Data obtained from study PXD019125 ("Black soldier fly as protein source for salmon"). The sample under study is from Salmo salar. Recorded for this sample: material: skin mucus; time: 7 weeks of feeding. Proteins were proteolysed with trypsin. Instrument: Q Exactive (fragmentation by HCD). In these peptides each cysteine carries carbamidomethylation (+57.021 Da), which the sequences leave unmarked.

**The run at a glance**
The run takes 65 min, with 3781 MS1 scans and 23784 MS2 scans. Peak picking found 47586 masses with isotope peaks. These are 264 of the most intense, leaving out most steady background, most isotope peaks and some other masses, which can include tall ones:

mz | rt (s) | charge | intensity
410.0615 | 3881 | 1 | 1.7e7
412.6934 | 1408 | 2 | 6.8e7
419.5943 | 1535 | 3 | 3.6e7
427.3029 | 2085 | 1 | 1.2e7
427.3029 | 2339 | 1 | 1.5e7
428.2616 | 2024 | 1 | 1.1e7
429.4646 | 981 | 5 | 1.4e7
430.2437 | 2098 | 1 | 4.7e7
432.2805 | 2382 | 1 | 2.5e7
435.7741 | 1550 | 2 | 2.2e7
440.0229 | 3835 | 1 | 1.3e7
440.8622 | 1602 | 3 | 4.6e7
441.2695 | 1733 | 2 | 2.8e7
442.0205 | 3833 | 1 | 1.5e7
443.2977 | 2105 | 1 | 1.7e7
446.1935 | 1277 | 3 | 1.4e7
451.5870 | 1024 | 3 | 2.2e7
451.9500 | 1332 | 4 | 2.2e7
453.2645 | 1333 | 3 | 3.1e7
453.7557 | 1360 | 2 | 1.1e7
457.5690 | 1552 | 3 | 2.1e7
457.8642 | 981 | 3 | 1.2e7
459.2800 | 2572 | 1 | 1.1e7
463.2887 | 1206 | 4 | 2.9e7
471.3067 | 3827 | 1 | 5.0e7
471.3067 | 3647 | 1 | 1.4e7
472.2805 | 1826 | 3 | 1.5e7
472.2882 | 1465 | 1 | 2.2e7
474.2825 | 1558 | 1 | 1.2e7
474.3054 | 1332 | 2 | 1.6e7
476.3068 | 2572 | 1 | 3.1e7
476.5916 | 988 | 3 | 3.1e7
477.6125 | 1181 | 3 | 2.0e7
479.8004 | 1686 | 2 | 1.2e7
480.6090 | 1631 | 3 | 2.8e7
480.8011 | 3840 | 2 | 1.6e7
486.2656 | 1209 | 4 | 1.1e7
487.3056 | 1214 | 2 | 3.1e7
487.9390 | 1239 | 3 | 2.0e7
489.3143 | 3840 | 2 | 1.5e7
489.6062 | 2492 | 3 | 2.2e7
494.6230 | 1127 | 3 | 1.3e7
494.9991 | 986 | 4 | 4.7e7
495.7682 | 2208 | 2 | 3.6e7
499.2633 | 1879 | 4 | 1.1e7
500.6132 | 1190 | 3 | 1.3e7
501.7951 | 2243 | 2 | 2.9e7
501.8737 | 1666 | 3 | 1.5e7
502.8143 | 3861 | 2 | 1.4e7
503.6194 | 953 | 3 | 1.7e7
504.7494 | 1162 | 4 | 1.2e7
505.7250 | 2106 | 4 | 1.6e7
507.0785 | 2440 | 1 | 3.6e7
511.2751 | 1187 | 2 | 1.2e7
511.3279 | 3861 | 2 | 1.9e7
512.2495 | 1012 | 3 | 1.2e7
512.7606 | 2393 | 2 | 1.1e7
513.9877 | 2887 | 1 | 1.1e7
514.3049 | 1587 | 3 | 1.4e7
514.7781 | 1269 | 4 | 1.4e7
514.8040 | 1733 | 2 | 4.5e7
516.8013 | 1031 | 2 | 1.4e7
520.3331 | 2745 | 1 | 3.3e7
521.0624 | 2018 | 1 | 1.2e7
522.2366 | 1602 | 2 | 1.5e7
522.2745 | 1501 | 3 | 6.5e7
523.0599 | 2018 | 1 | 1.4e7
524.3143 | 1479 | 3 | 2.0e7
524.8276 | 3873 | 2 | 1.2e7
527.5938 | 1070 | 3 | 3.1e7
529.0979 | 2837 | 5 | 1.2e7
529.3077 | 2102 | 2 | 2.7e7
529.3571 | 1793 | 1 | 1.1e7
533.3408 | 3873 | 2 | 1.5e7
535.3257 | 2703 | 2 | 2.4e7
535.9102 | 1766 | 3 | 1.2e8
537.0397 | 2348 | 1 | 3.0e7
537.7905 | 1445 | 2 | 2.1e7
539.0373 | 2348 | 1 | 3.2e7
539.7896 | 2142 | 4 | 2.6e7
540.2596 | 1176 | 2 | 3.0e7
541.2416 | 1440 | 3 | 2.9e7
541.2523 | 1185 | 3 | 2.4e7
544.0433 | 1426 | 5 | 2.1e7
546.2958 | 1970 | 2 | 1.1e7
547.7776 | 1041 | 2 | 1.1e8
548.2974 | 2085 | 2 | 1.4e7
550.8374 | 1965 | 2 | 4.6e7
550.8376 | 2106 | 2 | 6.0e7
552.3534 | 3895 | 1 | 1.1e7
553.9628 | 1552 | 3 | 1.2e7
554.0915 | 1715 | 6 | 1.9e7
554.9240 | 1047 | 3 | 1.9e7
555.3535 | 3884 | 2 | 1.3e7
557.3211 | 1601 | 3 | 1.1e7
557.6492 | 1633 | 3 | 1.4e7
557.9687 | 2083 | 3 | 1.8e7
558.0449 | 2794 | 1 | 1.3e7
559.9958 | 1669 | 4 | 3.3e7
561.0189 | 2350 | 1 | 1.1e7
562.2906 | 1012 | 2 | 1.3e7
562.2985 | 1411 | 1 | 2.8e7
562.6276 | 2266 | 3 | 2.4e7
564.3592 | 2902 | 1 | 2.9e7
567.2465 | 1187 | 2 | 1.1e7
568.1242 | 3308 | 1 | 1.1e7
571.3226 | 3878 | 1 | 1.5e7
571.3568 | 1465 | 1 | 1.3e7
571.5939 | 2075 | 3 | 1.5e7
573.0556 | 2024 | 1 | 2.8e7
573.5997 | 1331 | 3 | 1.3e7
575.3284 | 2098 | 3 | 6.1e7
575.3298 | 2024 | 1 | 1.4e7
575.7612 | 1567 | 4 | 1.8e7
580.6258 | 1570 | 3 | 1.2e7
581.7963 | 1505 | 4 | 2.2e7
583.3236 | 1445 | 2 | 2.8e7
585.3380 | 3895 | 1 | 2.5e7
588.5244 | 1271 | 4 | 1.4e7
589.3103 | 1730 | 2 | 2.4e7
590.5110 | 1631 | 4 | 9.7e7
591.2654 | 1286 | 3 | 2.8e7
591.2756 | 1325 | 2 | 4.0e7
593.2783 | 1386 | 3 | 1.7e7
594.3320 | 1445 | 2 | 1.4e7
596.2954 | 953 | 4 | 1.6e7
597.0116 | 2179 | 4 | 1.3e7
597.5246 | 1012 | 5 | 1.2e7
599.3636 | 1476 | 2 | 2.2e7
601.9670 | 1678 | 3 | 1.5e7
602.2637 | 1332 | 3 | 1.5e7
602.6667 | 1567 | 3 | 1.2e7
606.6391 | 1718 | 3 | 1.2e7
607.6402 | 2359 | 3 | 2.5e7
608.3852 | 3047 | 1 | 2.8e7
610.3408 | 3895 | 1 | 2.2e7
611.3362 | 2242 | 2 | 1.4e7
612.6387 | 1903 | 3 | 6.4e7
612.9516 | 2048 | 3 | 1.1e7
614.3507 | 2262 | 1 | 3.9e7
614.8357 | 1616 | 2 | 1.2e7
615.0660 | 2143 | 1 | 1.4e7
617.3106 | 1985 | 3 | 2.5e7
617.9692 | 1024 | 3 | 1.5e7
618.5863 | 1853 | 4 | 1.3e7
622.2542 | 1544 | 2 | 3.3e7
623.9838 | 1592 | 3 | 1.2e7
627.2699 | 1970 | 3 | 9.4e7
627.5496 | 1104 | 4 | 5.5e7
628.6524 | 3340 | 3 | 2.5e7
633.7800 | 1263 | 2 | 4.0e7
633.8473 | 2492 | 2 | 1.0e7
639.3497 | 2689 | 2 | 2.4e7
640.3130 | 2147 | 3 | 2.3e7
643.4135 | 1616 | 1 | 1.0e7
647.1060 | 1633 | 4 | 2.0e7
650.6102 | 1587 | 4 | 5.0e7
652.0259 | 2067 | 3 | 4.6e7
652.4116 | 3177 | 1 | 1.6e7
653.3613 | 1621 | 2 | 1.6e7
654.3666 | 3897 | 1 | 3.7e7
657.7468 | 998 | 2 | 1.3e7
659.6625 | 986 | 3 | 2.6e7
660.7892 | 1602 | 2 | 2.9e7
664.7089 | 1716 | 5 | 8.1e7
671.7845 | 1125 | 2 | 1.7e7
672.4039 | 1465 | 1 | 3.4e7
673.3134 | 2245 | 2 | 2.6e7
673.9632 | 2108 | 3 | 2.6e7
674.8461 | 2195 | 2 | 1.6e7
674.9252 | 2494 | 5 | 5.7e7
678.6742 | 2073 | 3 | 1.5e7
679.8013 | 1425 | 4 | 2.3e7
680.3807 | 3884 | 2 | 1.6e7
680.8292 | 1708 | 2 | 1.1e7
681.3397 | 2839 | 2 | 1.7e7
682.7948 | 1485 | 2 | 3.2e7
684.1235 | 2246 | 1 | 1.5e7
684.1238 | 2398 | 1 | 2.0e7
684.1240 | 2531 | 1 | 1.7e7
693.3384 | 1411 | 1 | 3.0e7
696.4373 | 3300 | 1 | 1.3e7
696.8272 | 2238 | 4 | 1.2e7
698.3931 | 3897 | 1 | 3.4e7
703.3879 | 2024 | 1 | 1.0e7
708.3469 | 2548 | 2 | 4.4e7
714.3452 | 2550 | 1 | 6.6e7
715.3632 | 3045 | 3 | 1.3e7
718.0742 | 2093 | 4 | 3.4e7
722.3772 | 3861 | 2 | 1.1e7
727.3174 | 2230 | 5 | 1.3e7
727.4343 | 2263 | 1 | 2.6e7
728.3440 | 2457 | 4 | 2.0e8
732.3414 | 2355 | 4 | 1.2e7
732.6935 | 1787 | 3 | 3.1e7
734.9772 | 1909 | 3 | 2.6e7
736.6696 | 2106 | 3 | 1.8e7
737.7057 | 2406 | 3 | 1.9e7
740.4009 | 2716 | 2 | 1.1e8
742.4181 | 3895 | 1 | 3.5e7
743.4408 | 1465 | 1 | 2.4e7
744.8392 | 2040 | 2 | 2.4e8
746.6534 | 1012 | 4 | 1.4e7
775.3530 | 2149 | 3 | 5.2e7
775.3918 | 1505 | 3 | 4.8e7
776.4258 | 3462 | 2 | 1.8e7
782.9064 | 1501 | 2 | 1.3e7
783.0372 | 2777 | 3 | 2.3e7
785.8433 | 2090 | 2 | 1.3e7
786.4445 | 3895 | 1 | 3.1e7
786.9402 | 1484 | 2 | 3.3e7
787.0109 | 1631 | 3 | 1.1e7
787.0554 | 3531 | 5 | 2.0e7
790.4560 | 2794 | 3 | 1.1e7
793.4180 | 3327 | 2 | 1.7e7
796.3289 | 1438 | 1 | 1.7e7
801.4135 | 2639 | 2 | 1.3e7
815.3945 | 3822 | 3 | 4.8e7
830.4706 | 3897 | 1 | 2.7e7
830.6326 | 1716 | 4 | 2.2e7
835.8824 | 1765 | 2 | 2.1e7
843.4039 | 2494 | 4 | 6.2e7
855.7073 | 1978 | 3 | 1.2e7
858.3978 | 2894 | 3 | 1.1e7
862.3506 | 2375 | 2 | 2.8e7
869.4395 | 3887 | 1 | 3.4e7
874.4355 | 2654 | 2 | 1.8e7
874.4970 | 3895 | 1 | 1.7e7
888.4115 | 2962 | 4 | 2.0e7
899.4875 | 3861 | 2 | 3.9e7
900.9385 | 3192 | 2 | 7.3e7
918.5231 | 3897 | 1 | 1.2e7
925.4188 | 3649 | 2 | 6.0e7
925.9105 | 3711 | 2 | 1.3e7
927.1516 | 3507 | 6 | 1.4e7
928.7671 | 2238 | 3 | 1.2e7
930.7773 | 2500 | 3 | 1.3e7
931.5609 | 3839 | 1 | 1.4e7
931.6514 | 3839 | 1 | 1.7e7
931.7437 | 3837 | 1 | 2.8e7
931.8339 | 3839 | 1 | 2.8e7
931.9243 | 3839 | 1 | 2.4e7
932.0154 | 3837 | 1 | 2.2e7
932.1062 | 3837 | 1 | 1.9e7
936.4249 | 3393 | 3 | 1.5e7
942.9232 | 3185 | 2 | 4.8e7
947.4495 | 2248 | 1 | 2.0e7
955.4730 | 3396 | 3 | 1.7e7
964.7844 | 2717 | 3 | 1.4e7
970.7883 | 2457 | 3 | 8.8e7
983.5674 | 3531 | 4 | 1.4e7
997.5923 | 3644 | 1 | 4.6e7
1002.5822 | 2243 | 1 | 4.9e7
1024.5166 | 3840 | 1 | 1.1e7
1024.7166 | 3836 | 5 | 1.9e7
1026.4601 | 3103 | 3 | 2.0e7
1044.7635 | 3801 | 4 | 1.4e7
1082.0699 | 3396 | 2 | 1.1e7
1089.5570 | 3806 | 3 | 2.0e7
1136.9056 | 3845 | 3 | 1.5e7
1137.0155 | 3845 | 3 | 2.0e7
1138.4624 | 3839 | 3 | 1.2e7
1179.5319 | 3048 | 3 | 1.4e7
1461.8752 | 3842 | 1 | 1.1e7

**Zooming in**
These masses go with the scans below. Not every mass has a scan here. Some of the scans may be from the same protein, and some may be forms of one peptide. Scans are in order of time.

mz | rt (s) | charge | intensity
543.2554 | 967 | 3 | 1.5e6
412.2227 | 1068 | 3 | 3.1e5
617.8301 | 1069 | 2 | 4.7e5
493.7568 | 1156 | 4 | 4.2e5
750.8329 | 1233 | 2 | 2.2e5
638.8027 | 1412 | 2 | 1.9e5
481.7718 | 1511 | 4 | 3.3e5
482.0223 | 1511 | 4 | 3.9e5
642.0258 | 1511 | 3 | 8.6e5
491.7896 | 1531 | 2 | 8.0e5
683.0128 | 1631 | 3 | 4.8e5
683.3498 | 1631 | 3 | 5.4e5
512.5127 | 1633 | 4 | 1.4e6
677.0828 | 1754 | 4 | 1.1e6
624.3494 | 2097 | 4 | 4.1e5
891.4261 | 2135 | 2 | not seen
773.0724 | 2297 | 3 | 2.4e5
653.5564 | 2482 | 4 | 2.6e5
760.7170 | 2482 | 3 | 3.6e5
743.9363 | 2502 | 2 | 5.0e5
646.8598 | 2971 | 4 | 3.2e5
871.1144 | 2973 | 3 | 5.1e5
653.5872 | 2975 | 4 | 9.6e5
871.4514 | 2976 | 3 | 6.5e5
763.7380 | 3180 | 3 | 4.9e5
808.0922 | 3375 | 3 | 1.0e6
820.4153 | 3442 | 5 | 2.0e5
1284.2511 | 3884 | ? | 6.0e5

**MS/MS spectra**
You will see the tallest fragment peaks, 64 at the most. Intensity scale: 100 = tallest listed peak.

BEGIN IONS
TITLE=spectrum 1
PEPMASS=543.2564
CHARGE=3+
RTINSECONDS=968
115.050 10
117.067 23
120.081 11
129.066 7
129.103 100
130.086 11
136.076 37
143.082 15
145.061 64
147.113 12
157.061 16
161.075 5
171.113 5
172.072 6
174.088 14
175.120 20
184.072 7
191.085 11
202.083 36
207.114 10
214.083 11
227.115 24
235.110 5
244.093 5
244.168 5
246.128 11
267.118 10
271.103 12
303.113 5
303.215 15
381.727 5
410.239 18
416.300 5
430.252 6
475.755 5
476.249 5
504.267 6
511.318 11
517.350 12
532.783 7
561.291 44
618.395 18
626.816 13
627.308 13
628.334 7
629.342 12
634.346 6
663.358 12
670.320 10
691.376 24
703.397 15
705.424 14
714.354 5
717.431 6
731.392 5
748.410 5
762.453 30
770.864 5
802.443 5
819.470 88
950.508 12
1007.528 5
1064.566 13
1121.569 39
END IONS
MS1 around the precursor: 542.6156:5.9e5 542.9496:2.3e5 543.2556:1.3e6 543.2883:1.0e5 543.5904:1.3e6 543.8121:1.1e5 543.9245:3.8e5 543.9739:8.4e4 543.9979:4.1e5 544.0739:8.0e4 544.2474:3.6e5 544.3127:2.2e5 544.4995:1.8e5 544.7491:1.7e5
Top candidate: SGGSSMGGGMGGSTTIRK
How sure: 99%
Source protein: Keratin, type II cytoskeletal 8 (LOC106583604, A0A1S3P767) (or a close relative)
Fragment annotation:
ion	m/z
internal GG	115.050
a(2)	117.067
y(1)-H2O	129.103
y(1)-NH3	130.086
b(2)	145.061
y(1)	147.113
internal GGG	172.072
a(3)	174.088
b(3)-H2O	184.072
b(3)	202.083
b(4)-H2O	271.103
internal MGGG	303.113
y(2)	303.215
y(7)^2	381.727
y(8)^2	410.239
y(3)	416.300
y(9)^2	475.755
y(10)^2	504.267
y(4)	517.350
y(11)^2	532.783
y(12)^2	561.291
y(5)	618.395
y(13)^2	626.816
y(14)^2	670.320
y(6)	705.424
y(7)	762.453
y(17)^2	770.864
y(8)-NH3	802.443
y(8)	819.470
y(9)	950.508
y(10)	1007.528
y(11)	1064.566
y(12)	1121.569

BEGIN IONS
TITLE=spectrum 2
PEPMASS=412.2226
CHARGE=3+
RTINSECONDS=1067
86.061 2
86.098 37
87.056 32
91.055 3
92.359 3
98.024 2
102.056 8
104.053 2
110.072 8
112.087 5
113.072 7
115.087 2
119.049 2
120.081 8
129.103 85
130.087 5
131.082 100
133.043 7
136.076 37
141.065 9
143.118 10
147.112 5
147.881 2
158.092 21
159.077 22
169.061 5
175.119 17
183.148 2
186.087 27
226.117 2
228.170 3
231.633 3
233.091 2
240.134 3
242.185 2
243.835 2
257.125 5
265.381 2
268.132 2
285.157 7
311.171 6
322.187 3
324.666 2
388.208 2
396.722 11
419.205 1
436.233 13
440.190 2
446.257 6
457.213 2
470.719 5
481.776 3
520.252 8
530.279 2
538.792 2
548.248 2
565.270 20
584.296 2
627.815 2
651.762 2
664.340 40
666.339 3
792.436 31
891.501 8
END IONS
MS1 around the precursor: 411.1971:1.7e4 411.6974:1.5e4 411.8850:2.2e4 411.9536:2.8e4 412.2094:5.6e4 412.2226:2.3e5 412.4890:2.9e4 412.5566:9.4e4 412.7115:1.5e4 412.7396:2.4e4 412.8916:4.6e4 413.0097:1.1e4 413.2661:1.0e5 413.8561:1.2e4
Top candidate: SANAVKVENFR
How sure: 99%
Source protein: Proteasome activator complex subunit 2 (PSME2, B5XE01)
Fragment annotation:
ion	m/z
imm(N)	87.056
imm(E)	102.056
imm(R-NH3)	112.087
imm(F)	120.081
a(2)	131.082
b(2)-H2O	141.065
y(1)-NH3	158.092
b(2)	159.077
y(1)	175.119
internal AN	186.087
internal VK	228.170
internal ANA	257.125
internal NAV	285.157
y(2)	322.187
y(6)-NH3^2	388.208
y(6)^2	396.722
y(3)-NH3	419.205
y(3)	436.233
y(7)^2	446.257
y(8)^2	481.776
y(9)-NH3^2	530.279
y(9)^2	538.792
y(4)-NH3	548.248
y(4)	565.270
y(5)	664.340
y(6)	792.436
y(7)	891.501

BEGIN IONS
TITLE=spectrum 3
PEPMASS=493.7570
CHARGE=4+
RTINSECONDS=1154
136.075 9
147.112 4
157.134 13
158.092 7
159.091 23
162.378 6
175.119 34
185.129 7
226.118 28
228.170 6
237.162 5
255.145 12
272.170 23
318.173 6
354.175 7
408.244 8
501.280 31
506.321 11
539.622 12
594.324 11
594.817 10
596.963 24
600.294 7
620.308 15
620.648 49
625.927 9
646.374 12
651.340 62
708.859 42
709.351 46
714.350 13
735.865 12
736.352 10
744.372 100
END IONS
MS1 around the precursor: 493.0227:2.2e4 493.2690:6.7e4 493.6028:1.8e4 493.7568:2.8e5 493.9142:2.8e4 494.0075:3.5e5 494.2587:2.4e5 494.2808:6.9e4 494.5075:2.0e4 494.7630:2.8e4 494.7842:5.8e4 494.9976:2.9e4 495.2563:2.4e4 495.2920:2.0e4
Top candidate: LAGDKADNWWLRHHPR
How sure: 99%
Source protein: Bifunctional purine biosynthesis protein ATIC (LOC106575709, A0ABM3D8R7)
Fragment annotation:
ion	m/z
a(2)	157.134
y(1)-NH3	158.092
imm(W)	159.091
y(1)	175.119
b(2)	185.129
y(2)-NH3	255.145
y(2)	272.170
y(6)^2	408.244
y(7)^2	501.280
y(8)^2	594.324
internal NWWL	600.294
y(15)^3	620.308
y(9)^2	651.340
y(10)^2	708.859
y(11)-NH3^2	735.865
y(11)^2	744.372

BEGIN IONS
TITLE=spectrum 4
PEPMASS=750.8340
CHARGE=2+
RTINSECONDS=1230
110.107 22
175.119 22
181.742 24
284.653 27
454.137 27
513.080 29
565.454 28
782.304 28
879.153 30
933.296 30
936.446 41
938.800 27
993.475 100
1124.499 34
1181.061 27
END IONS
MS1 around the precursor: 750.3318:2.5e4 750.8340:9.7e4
Top candidate: SGGSSMGGGMGGSTTIR as its M+1 isotope
How sure: 90%
Source protein: Keratin, type II cytoskeletal 8 (LOC106583604, A0A1S3P767) (or a close relative)
Fragment annotation:
ion	m/z
y(1)	175.119
y(10)	936.446
y(11)	993.475
y(12)	1124.499

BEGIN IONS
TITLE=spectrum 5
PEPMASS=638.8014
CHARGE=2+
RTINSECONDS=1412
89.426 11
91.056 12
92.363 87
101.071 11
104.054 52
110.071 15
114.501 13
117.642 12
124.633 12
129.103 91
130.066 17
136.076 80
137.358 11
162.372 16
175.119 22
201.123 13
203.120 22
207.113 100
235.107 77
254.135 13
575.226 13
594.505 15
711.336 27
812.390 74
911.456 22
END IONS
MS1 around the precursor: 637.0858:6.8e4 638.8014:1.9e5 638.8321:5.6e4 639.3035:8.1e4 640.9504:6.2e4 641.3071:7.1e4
Top candidate: AYMVTGQTYSR
How sure: 90%
Source protein: Adenylosuccinate lyase (LOC106607442, A0A1S3S6A0)
Fragment annotation:
ion	m/z
imm(Q)	101.071
imm(M)	104.054
imm(Y)	136.076
y(1)	175.119
internal VT	201.123
a(2)	207.113
b(2)	235.107
y(6)	711.336
y(7)	812.390
y(8)	911.456

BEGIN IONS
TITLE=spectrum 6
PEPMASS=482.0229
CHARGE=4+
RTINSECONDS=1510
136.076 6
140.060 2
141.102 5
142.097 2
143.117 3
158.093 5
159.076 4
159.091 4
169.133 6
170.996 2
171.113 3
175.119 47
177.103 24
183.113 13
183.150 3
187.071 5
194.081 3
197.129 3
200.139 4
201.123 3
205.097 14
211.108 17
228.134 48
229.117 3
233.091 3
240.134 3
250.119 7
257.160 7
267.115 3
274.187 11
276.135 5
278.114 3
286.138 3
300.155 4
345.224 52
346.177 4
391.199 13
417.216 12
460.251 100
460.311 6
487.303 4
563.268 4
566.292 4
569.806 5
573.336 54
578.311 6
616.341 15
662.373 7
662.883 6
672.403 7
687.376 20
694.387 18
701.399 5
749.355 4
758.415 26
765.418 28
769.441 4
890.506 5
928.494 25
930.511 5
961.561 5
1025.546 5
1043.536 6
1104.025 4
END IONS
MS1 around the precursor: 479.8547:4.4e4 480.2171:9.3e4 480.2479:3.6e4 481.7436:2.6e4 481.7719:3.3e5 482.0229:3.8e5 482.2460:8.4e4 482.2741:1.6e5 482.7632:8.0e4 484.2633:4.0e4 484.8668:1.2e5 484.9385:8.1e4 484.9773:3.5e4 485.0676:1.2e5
Top candidate: LNYAKKPDGPAPVIDAVR as its M+1 isotope
How sure: 99%
Source protein: Large ribosomal subunit protein uL15 (RL27A, C0H7M1)
Fragment annotation:
ion	m/z
imm(Y)	136.076
internal AV-CO	143.117
y(1)-NH3	158.093
internal DA-CO	159.076
internal PV-CO	169.133
internal AV	171.113
y(1)	175.119
internal DA	187.071
internal PV	197.129
a(2)	200.139
internal ID-CO	201.123
b(2)-NH3	211.108
b(2)	228.134
internal ID	229.117
internal NY-CO	250.119
y(2)-NH3	257.160
y(2)	274.187
internal NY	278.114
internal DAV	286.138
internal IDA	300.155
y(3)	345.224
b(3)	391.199
y(4)	460.251
y(5)	573.336
b(11)^2	578.311
y(6)	672.403
b(6)-NH3	701.399
b(8)	930.511

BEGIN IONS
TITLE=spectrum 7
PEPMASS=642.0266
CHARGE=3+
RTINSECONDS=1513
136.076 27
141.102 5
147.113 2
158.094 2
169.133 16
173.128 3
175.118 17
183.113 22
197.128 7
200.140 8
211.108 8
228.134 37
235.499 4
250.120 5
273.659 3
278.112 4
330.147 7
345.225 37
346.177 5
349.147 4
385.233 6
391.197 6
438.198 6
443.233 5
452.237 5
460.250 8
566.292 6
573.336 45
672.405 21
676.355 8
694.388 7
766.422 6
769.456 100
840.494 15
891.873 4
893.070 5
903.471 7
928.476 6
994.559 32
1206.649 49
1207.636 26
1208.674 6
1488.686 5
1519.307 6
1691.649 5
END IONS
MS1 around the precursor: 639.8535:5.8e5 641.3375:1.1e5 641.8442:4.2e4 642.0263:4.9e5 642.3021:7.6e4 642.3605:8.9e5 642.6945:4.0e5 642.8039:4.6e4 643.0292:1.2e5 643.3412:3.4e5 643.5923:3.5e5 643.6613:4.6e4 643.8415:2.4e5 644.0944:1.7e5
Top candidate: LNYAKKPDGPAPVIDAVR
How sure: 99%
Source protein: Large ribosomal subunit protein uL15 (RL27A, C0H7M1)
Fragment annotation:
ion	m/z
imm(Y)	136.076
y(1)-NH3	158.094
internal PV-CO	169.133
y(1)	175.118
internal PV	197.128
a(2)	200.140
b(2)-NH3	211.108
b(2)	228.134
internal NY-CO	250.120
internal NY	278.112
y(3)	345.225
y(7)^2	385.233
b(3)	391.197
internal PDGPA	438.198
y(4)	460.250
y(5)	573.336
y(6)	672.405
y(7)	769.456
y(8)	840.494
y(10)	994.559
y(12)	1206.649

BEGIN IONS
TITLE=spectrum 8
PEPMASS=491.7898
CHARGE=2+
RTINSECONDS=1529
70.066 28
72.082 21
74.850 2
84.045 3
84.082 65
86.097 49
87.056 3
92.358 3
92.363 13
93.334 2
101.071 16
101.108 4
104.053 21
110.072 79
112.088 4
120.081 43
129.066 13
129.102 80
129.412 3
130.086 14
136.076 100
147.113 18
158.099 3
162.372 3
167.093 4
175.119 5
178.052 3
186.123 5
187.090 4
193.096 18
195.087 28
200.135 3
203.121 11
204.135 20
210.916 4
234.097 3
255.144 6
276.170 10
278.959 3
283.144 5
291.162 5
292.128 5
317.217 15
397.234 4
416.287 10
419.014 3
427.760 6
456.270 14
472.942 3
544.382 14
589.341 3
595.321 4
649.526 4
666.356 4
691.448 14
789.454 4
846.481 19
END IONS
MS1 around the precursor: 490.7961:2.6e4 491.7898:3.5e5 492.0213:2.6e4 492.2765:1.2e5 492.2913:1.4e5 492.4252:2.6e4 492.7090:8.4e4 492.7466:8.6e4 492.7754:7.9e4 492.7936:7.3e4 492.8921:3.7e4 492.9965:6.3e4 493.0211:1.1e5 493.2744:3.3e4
Top candidate: AGYFKVLGK
How sure: 99%
Source protein: Large ribosomal subunit protein uL15 (RL27A, C0H7M1)
Fragment annotation:
ion	m/z
imm(V)	72.082
imm(K-NH3)	84.082
imm(L/I)	86.097
a(2)	101.071
imm(K)	101.108
imm(F)	120.081
b(2)	129.066
y(1)-H2O	129.102
y(1)-NH3	130.086
imm(Y)	136.076
y(1)	147.113
y(2)-H2O	186.123
y(4)-NH3^2	200.135
y(2)	204.135
internal FK	276.170
b(3)	292.128
y(3)	317.217
y(4)	416.287
y(7)^2	427.760
y(8)^2	456.270
y(5)	544.382
b(6)	666.356
y(6)	691.448

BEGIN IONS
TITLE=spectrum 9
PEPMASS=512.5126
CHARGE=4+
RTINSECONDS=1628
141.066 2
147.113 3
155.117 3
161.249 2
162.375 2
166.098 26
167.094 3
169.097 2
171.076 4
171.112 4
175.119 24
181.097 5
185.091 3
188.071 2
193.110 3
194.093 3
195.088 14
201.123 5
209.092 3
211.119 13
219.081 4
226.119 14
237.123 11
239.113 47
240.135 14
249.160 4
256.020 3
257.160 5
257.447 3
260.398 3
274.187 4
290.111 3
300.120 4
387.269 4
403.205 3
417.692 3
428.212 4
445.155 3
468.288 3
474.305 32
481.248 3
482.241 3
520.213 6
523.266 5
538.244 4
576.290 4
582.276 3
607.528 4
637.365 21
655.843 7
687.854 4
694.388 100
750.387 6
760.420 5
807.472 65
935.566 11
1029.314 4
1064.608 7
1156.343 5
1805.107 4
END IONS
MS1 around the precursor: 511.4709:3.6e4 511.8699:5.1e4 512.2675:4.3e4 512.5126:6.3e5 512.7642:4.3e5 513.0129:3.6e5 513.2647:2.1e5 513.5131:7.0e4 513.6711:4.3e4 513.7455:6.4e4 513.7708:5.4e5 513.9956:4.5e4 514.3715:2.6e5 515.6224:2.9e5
Top candidate: HTPSDKADMEKLGYSLVR
How sure: 99%
Source protein: Bifunctional purine biosynthesis protein ATIC (LOC106575709, A0ABM3D8R7)
Fragment annotation:
ion	m/z
internal LG	171.112
y(1)	175.119
internal PS	185.091
internal SL	201.123
a(2)	211.119
b(2)	239.113
y(2)-NH3	257.160
y(2)	274.187
internal PSD	300.120
y(3)	387.269
b(8)-H2O^2	417.692
internal PSDK	428.212
y(8)^2	468.288
y(4)	474.305
b(5)-H2O	520.213
y(5)	637.365
y(11)^2	655.843
y(6)	694.388
y(7)	807.472
y(8)	935.566
y(9)	1064.608

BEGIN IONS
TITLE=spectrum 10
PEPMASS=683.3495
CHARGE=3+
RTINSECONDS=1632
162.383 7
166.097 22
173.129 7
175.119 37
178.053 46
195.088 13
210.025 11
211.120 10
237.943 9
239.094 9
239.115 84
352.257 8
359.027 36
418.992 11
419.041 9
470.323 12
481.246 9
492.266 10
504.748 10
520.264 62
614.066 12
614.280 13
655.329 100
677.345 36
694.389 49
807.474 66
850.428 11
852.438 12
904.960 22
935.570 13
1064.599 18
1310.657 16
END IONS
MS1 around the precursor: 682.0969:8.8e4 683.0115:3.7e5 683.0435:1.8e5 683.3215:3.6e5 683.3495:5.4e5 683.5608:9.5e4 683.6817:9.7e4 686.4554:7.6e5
Top candidate: HTPSDKADMEKLGYSLVR as its M+1 isotope
How sure: 90%
Source protein: Bifunctional purine biosynthesis protein ATIC (LOC106575709, A0ABM3D8R7)
Fragment annotation:
ion	m/z
y(1)	175.119
a(2)	211.120
b(2)	239.115
internal PSDKAD	614.280
p-NH3^3	677.345
y(6)	694.389
y(7)	807.474
y(16)^2	904.960
y(8)	935.570
y(9)	1064.599
y(11)	1310.657

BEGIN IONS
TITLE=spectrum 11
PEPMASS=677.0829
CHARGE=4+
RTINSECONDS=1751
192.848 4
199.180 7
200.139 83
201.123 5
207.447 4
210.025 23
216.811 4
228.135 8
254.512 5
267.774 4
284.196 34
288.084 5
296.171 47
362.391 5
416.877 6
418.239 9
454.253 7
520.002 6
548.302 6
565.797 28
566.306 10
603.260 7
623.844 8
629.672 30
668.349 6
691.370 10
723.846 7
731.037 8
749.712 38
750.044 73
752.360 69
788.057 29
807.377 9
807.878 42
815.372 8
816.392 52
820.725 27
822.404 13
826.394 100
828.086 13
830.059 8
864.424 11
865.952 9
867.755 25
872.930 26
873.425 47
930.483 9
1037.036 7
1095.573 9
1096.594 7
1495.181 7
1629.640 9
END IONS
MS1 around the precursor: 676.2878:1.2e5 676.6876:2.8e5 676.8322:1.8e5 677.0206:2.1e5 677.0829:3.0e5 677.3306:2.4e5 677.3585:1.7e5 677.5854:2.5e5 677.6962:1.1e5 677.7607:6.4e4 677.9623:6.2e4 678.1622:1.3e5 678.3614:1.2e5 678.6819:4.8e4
Top candidate: NIDDGTSDRPYSHALVSGIDRYPR as its M+1 isotope
How sure: 90%
Source protein: 60S ribosomal protein L27 (RL17, B5XFQ0)
Fragment annotation:
ion	m/z
a(2)	200.139
b(2)	228.135
internal ALV	284.196
internal DDG	288.084
y(4)^2	296.171
y(11)^2	623.844
y(16)^3	629.672
y(20)^3	749.712
y(20)^3 13C	750.044
y(21)^3	788.057
y(22)^3	826.394
y(15)^2	865.952
y(19)^2	1095.573

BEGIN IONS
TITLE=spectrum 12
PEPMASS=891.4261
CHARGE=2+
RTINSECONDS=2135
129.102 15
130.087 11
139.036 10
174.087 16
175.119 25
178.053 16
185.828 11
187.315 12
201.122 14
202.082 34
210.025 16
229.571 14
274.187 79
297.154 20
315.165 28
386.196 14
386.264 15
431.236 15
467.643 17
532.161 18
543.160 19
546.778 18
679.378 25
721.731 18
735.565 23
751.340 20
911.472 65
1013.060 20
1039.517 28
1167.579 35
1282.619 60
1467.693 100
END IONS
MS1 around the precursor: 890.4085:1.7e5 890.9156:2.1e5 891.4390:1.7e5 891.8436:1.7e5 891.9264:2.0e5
Top candidate: NSIGQDQQTMYLEVR
How sure: 99%
Source protein: Neural cell adhesion molecule 1 (LOC106603640, A0A1S3RL94)
Fragment annotation:
ion	m/z
a(2)	174.087
y(1)	175.119
internal SI	201.122
b(2)	202.082
y(2)	274.187
b(3)-H2O	297.154
b(3)	315.165
y(3)-NH3	386.196
y(5)	679.378
y(7)	911.472
y(8)	1039.517
y(9)	1167.579
y(10)	1282.619
y(12)	1467.693

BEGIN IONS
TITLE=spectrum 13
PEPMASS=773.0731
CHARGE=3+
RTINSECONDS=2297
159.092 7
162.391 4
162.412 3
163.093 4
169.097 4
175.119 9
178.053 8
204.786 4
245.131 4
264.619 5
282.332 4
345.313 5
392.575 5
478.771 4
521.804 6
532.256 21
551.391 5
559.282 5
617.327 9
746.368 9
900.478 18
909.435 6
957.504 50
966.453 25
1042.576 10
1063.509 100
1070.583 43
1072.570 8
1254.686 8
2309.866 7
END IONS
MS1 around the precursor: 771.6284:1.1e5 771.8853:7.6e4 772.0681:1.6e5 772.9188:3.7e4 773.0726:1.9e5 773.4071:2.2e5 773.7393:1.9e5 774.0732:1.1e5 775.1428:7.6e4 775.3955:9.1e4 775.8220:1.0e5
Top candidate: IISREVSDGIIAPGYEEEALR
How sure: 90%
Source protein: Bifunctional purine biosynthesis protein ATIC (LOC106575709, A0ABM3D8R7)
Fragment annotation:
ion	m/z
internal AP	169.097
y(1)	175.119
y(9)^2	532.256
y(5)	617.327
y(6)	746.368
b(8)	900.478
y(7)	909.435
b(9)	957.504
y(8)	966.453
y(9)	1063.509
b(10)	1070.583

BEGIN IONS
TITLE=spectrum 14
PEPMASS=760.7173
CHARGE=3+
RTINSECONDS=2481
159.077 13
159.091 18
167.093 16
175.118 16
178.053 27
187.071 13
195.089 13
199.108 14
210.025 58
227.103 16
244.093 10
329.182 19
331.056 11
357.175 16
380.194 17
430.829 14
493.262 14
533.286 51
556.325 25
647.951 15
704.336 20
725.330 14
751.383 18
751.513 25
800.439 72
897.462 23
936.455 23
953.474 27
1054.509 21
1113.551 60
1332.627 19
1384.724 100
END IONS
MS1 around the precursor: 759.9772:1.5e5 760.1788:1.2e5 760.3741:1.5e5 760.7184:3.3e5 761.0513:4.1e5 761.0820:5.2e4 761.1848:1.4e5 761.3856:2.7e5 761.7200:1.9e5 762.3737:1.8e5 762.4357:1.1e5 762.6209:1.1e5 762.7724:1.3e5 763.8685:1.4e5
Top candidate: DAGLAVRDVSELTGHPEMLGGR
How sure: 99%
Source protein: Bifunctional purine biosynthesis protein ATIC (LOC106575709, A0ABM3D8R7)
Fragment annotation:
ion	m/z
a(2)	159.077
internal GH-CO	167.093
y(1)	175.118
b(2)	187.071
internal GH	195.089
internal PE-CO	199.108
internal PE	227.103
b(3)	244.093
a(4)	329.182
b(4)	357.175
y(7)^2	380.194
y(5)	533.286
y(10)	1054.509
b(11)	1113.551

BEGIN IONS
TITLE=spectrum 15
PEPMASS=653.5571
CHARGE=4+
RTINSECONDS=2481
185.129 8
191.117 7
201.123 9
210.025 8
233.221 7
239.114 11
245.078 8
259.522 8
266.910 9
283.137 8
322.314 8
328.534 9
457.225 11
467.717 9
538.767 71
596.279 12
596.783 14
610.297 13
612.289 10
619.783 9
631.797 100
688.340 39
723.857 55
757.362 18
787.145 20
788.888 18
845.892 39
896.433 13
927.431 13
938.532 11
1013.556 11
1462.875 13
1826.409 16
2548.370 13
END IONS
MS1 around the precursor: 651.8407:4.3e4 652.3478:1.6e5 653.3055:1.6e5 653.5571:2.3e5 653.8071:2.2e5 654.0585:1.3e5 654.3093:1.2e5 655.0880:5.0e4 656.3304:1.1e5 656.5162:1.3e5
Top candidate: AFTHTAQYDEAIADYFRGQYSR as its M+1 isotope
How sure: 90%
Source protein: a variant or close relative of Bifunctional purine biosynthesis protein ATIC (LOC106575709, A0ABM3D8R7)
Fragment annotation:
ion	m/z
internal AI	185.129
a(2)	191.117
internal TH	239.114
internal DE	245.078
y(8)^2	538.767
y(9)^2	596.279
y(9)^2 13C	596.783
y(5)	610.297
y(10)^2	631.797
y(11)^2	688.340
y(12)^2	723.857
b(7)	757.362
y(14)^2	845.892
y(7)-NH3	896.433
y(15)^2	927.431

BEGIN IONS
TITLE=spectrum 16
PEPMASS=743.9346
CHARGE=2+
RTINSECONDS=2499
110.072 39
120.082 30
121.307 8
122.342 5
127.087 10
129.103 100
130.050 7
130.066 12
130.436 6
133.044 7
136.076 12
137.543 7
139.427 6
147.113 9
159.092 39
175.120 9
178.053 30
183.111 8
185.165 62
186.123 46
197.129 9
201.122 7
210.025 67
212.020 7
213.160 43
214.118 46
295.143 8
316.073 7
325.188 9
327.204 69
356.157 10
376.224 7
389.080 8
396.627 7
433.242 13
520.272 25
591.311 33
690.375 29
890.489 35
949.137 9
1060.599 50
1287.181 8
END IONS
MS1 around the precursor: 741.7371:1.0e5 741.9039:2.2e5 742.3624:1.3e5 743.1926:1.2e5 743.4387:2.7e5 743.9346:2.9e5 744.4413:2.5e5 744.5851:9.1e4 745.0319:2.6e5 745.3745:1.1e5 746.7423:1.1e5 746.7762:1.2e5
Top candidate: LVNVGLSLVASGGTAK as its M+1 isotope
How sure: 99%
Source protein: Bifunctional purine biosynthesis protein ATIC (LOC106575709, A0ABM3D8R7)
Fragment annotation:
ion	m/z
y(1)-H2O	129.103
y(1)	147.113
a(2)	185.165
y(2)-NH3	201.122
b(2)	213.160
b(3)	327.204
y(4)	376.224
y(5)	433.242
y(6)	520.272
y(7)	591.311
y(8)	690.375
y(10)	890.489
y(12)	1060.599

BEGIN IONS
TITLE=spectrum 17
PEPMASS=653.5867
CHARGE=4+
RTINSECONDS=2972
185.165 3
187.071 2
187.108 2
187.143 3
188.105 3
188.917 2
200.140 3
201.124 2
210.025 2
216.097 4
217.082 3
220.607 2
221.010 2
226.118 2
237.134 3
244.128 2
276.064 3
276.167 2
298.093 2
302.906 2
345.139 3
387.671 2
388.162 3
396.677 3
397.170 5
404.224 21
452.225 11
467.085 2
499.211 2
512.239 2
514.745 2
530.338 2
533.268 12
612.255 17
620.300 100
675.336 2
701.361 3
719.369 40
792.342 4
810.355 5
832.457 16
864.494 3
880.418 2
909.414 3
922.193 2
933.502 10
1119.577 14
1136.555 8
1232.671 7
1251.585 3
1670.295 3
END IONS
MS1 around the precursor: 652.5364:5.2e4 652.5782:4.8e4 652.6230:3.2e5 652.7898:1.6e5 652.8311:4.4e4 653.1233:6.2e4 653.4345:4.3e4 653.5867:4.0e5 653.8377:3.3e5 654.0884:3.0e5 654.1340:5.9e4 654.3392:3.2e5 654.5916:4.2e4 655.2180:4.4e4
Top candidate: NTVHCPTVNLDKLWTLVSEQTR
How sure: 99%
Source protein: Large ribosomal subunit protein uL15 (RL27A, C0H7M1)
Fragment annotation:
ion	m/z
internal VS	187.108
a(2)	188.105
internal TV	201.124
b(2)	216.097
internal SE	217.082
internal VH	237.134
internal DK	244.128
y(2)	276.167
internal SEQ	345.139
b(7)-H2O^2	396.677
b(7)-NH3^2	397.170
y(3)	404.224
b(4)	452.225
b(9)^2	512.239
y(4)	533.268
b(5)	612.255
y(5)	620.300
y(6)-H2O	701.361
y(6)	719.369
b(7)-H2O	792.342
b(7)	810.355
y(7)	832.457
b(8)	909.414
y(8)	933.502
y(9)	1119.577
b(10)	1136.555
y(10)	1232.671
b(11)	1251.585

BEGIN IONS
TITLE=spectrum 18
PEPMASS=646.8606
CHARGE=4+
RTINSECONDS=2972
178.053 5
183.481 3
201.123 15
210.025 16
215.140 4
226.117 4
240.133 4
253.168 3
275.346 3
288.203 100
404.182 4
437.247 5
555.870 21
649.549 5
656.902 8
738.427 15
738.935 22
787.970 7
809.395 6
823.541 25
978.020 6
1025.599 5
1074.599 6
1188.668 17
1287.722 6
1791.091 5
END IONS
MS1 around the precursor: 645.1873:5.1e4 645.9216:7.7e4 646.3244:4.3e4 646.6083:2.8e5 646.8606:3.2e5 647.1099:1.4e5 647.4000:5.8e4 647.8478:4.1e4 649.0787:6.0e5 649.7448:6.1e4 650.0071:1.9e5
Top candidate: SLVHEKDEAVYSDIRVILLDIR as its M+1 isotope
How sure: 90%
Source protein: Proteasome activator complex subunit 2 (PSME2, B5XE01)
Fragment annotation:
ion	m/z
b(2)	201.123
y(2)	288.203
b(4)	437.247
y(9)^2	555.870
y(11)^2	656.902
y(12)^2	738.427
y(12)^2 13C	738.935
y(13)^2	787.970
y(7)-H2O	823.541
b(17)^2	978.020

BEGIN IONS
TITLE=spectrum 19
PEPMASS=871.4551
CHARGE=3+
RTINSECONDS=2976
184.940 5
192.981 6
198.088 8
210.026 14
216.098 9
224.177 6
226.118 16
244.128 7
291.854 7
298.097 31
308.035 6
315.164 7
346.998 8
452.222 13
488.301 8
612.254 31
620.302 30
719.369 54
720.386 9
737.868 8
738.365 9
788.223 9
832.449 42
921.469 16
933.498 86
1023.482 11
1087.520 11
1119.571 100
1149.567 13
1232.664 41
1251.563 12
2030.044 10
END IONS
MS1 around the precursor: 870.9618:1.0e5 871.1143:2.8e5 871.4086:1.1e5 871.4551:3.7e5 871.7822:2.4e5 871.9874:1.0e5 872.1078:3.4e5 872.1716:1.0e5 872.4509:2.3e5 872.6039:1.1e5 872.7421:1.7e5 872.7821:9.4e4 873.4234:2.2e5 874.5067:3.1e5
Top candidate: NTVHCPTVNLDKLWTLVSEQTR as its M+1 isotope
How sure: 85%
Lower-ranked matches: something else, 15%
Source protein: Large ribosomal subunit protein uL15 (RL27A, C0H7M1)
Fragment annotation:
ion	m/z
b(2)-H2O	198.088
b(2)	216.098
internal DK	244.128
internal HC	298.097
b(3)	315.164
b(4)	452.222
b(5)	612.254
y(5)	620.302
y(6)	719.369
b(13)-H2O^2	737.868
b(13)-NH3^2	738.365
y(7)	832.449
y(8)	933.498
b(9)	1023.482
y(9)	1119.571
y(10)	1232.664
b(11)	1251.563

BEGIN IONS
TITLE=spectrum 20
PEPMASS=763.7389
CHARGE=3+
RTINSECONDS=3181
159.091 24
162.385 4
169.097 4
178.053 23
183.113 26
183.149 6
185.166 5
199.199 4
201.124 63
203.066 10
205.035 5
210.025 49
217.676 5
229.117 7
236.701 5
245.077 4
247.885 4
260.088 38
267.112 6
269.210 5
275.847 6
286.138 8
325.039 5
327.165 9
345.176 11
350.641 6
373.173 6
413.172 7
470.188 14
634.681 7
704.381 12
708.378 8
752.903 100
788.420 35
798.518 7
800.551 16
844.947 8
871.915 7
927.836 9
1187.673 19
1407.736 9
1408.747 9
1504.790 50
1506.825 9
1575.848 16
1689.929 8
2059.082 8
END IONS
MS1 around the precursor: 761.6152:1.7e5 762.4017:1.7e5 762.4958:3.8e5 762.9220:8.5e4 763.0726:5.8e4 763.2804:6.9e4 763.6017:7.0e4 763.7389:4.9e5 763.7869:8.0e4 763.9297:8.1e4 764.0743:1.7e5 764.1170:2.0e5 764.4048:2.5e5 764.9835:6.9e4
Top candidate: EVSDGIIAPGYEEEALRILSK
How sure: 90%
Source protein: Bifunctional purine biosynthesis protein ATIC (LOC106575709, A0ABM3D8R7)
Fragment annotation:
ion	m/z
internal AP	169.097
a(2)	201.124
internal SD	203.066
b(2)	229.117
internal SDG	260.088
internal DGI	286.138
internal SDGI	373.173
b(4)-H2O	413.172
b(5)-H2O	470.188
y(12)^2	704.381
y(13)^2	752.903
y(14)^2	788.420
y(7)	800.551
y(10)	1187.673
y(12)	1407.736
y(12) 13C	1408.747
y(13)	1504.790
y(14)	1575.848

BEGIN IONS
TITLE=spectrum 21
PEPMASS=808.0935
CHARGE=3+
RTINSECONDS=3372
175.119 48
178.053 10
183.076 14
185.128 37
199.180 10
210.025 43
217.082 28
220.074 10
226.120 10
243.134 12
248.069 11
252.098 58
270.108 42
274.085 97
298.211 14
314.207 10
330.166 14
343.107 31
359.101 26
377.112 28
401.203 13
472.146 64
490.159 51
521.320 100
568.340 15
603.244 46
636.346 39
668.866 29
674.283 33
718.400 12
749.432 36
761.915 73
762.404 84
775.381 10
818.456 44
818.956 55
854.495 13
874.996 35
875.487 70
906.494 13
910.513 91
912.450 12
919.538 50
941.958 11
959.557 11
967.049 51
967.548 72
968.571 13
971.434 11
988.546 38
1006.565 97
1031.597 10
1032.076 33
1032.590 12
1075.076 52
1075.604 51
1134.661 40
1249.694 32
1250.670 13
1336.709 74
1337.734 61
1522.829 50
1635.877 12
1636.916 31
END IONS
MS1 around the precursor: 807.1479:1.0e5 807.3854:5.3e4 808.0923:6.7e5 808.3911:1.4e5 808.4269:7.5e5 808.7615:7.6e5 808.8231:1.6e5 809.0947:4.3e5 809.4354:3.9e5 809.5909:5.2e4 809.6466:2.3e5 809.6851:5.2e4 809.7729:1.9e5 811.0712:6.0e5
Top candidate: (+42.01)-ACSELALLSVSDKSGLLDFAKR
How sure: 99%
Source protein: Bifunctional purine biosynthesis protein ATIC (LOC106575709, A0ABM3D8R7)
Fragment annotation:
ion	m/z
y(1)	175.119
internal LA	185.128
internal SE	217.082
internal CS-CO	220.074
internal EL	243.134
internal CS	248.069
b(2)	274.085
internal LAL	298.211
internal LLS	314.207
internal SEL	330.166
b(3)-H2O	343.107
internal CSE-H2O	359.101
internal CSE	377.112
internal SELA	401.203
b(4)-H2O	472.146
b(4)	490.159
y(4)	521.320
b(5)	603.244
y(5)	636.346
y(12)^2	668.866
b(6)	674.283
y(13)^2	718.400
y(6)	749.432
y(14)^2	761.915
y(15)^2	818.456
y(15)^2 13C	818.956
y(16)^2	874.996
y(17)^2	910.513
y(8)	919.538
y(18)^2	967.049
y(18)^2 13C	967.548
y(9)-H2O	988.546
y(9)	1006.565
y(19)^2	1031.597
y(10)	1134.661
y(11)	1249.694
y(12)	1336.709
y(14)	1522.829

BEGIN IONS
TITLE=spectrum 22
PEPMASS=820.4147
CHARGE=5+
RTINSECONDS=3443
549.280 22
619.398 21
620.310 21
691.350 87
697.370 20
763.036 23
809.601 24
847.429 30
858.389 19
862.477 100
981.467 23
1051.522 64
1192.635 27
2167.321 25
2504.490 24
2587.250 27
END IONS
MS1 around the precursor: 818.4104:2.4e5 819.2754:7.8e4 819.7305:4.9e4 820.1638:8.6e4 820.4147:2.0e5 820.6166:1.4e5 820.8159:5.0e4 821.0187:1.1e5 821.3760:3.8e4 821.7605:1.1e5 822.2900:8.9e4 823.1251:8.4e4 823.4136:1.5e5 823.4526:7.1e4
Top candidate: HVSPAGAAVGVPLSDEEAKVCMVNDMLKDLTPLATAYAR as its M+1 isotope
How sure: 55%
Lower-ranked matches: HVSPAGAAVGVPLSDEEAKVCMVN(+0.98)DMLKDLTPLATAYAR, 5%; something else, 40%
The extra dalton could be deamidation or an isotope peak.
Source protein: Bifunctional purine biosynthesis protein ATIC (LOC106575709, A0ABM3D8R7), if the peptide is right
Fragment annotation, taking the likeliest candidate:
ion	m/z
b(6)	549.280
b(7)	620.310
b(8)	691.350
b(10)	847.429
y(8)	862.477

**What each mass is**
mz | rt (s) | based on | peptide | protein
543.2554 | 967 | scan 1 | SGGSSMGGGMGGSTTIRK | Keratin, type II cytoskeletal 8 (A0A1S3P767) (or a close relative)
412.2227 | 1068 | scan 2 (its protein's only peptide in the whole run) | SANAVKVENFR | PSME2 (rests on one peptide)
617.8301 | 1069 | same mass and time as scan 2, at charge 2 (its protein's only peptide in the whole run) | SANAVKVENFR | PSME2 (rests on one peptide)
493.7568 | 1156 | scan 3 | LAGDKADNWWLRHHPR | Bifunctional purine biosynthesis protein ATIC (A0ABM3D8R7)
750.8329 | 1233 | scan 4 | SGGSSMGGGMGGSTTIR as its M+1 isotope | Keratin, type II cytoskeletal 8 (A0A1S3P767) (or a close relative)
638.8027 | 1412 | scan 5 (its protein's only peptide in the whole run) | AYMVTGQTYSR | Adenylosuccinate lyase (A0A1S3S6A0) (rests on one peptide)
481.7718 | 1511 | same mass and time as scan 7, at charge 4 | LNYAKKPDGPAPVIDAVR | RL27A
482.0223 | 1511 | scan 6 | LNYAKKPDGPAPVIDAVR as its M+1 isotope | RL27A
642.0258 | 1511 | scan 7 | LNYAKKPDGPAPVIDAVR | RL27A
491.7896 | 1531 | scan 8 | AGYFKVLGK | RL27A
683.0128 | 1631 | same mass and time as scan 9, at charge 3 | HTPSDKADMEKLGYSLVR | Bifunctional purine biosynthesis protein ATIC (A0ABM3D8R7)
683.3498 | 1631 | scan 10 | HTPSDKADMEKLGYSLVR as its M+1 isotope | Bifunctional purine biosynthesis protein ATIC (A0ABM3D8R7)
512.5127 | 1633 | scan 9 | HTPSDKADMEKLGYSLVR | Bifunctional purine biosynthesis protein ATIC (A0ABM3D8R7)
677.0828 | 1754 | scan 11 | NIDDGTSDRPYSHALVSGIDRYPR as its M+1 isotope | RL17
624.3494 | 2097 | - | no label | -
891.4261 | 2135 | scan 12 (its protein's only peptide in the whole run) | NSIGQDQQTMYLEVR | Neural cell adhesion molecule 1 (A0A1S3RL94) (rests on one peptide)
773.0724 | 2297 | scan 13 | IISREVSDGIIAPGYEEEALR | Bifunctional purine biosynthesis protein ATIC (A0ABM3D8R7)
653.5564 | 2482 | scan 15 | AFTHTAQYDEAIADYFRGQYSR as its M+1 isotope | a variant or close relative of Bifunctional purine biosynthesis protein ATIC (A0ABM3D8R7)
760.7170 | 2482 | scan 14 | DAGLAVRDVSELTGHPEMLGGR | Bifunctional purine biosynthesis protein ATIC (A0ABM3D8R7)
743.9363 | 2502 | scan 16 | LVNVGLSLVASGGTAK as its M+1 isotope | Bifunctional purine biosynthesis protein ATIC (A0ABM3D8R7)
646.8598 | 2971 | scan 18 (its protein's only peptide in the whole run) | SLVHEKDEAVYSDIRVILLDIR as its M+1 isotope | PSME2 (rests on one peptide)
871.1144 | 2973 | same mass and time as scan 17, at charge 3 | NTVHCPTVNLDKLWTLVSEQTR | RL27A
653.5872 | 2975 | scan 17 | NTVHCPTVNLDKLWTLVSEQTR | RL27A
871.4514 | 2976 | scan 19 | NTVHCPTVNLDKLWTLVSEQTR as its M+1 isotope | RL27A
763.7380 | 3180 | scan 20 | EVSDGIIAPGYEEEALRILSK | Bifunctional purine biosynthesis protein ATIC (A0ABM3D8R7)
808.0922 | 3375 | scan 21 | (+42.01)-ACSELALLSVSDKSGLLDFAKR | Bifunctional purine biosynthesis protein ATIC (A0ABM3D8R7)
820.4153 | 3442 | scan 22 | HVSPAGAAVGVPLSDEEAKVCMVNDMLKDLTPLATAYAR as its M+1 isotope (uncertain) | Bifunctional purine biosynthesis protein ATIC (A0ABM3D8R7), if the peptide is right
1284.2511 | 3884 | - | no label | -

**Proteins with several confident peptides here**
- Scans 1 and 4: 2 peptides of Keratin, type II cytoskeletal 8 (LOC106583604, A0A1S3P767). These scans cover residues 10-27 of its 497 residues.
- Scans 2 and 18: 2 peptides of Proteasome activator complex subunit 2 (PSME2, B5XE01). These scans cover residues 11-21 and 194-215 of its 244 residues.
- Scans 3, 9, 10, 13, 14, 15, 16, 20 and 21: 8 peptides of Bifunctional purine biosynthesis protein ATIC (LOC106575709, A0ABM3D8R7) or of its close relatives. Scan 22 may belong here too.
- Scans 6, 7, 8, 17 and 19: 3 peptides of Large ribosomal subunit protein uL15 (RL27A, C0H7M1). These scans cover residues 78-126 of its 160 residues.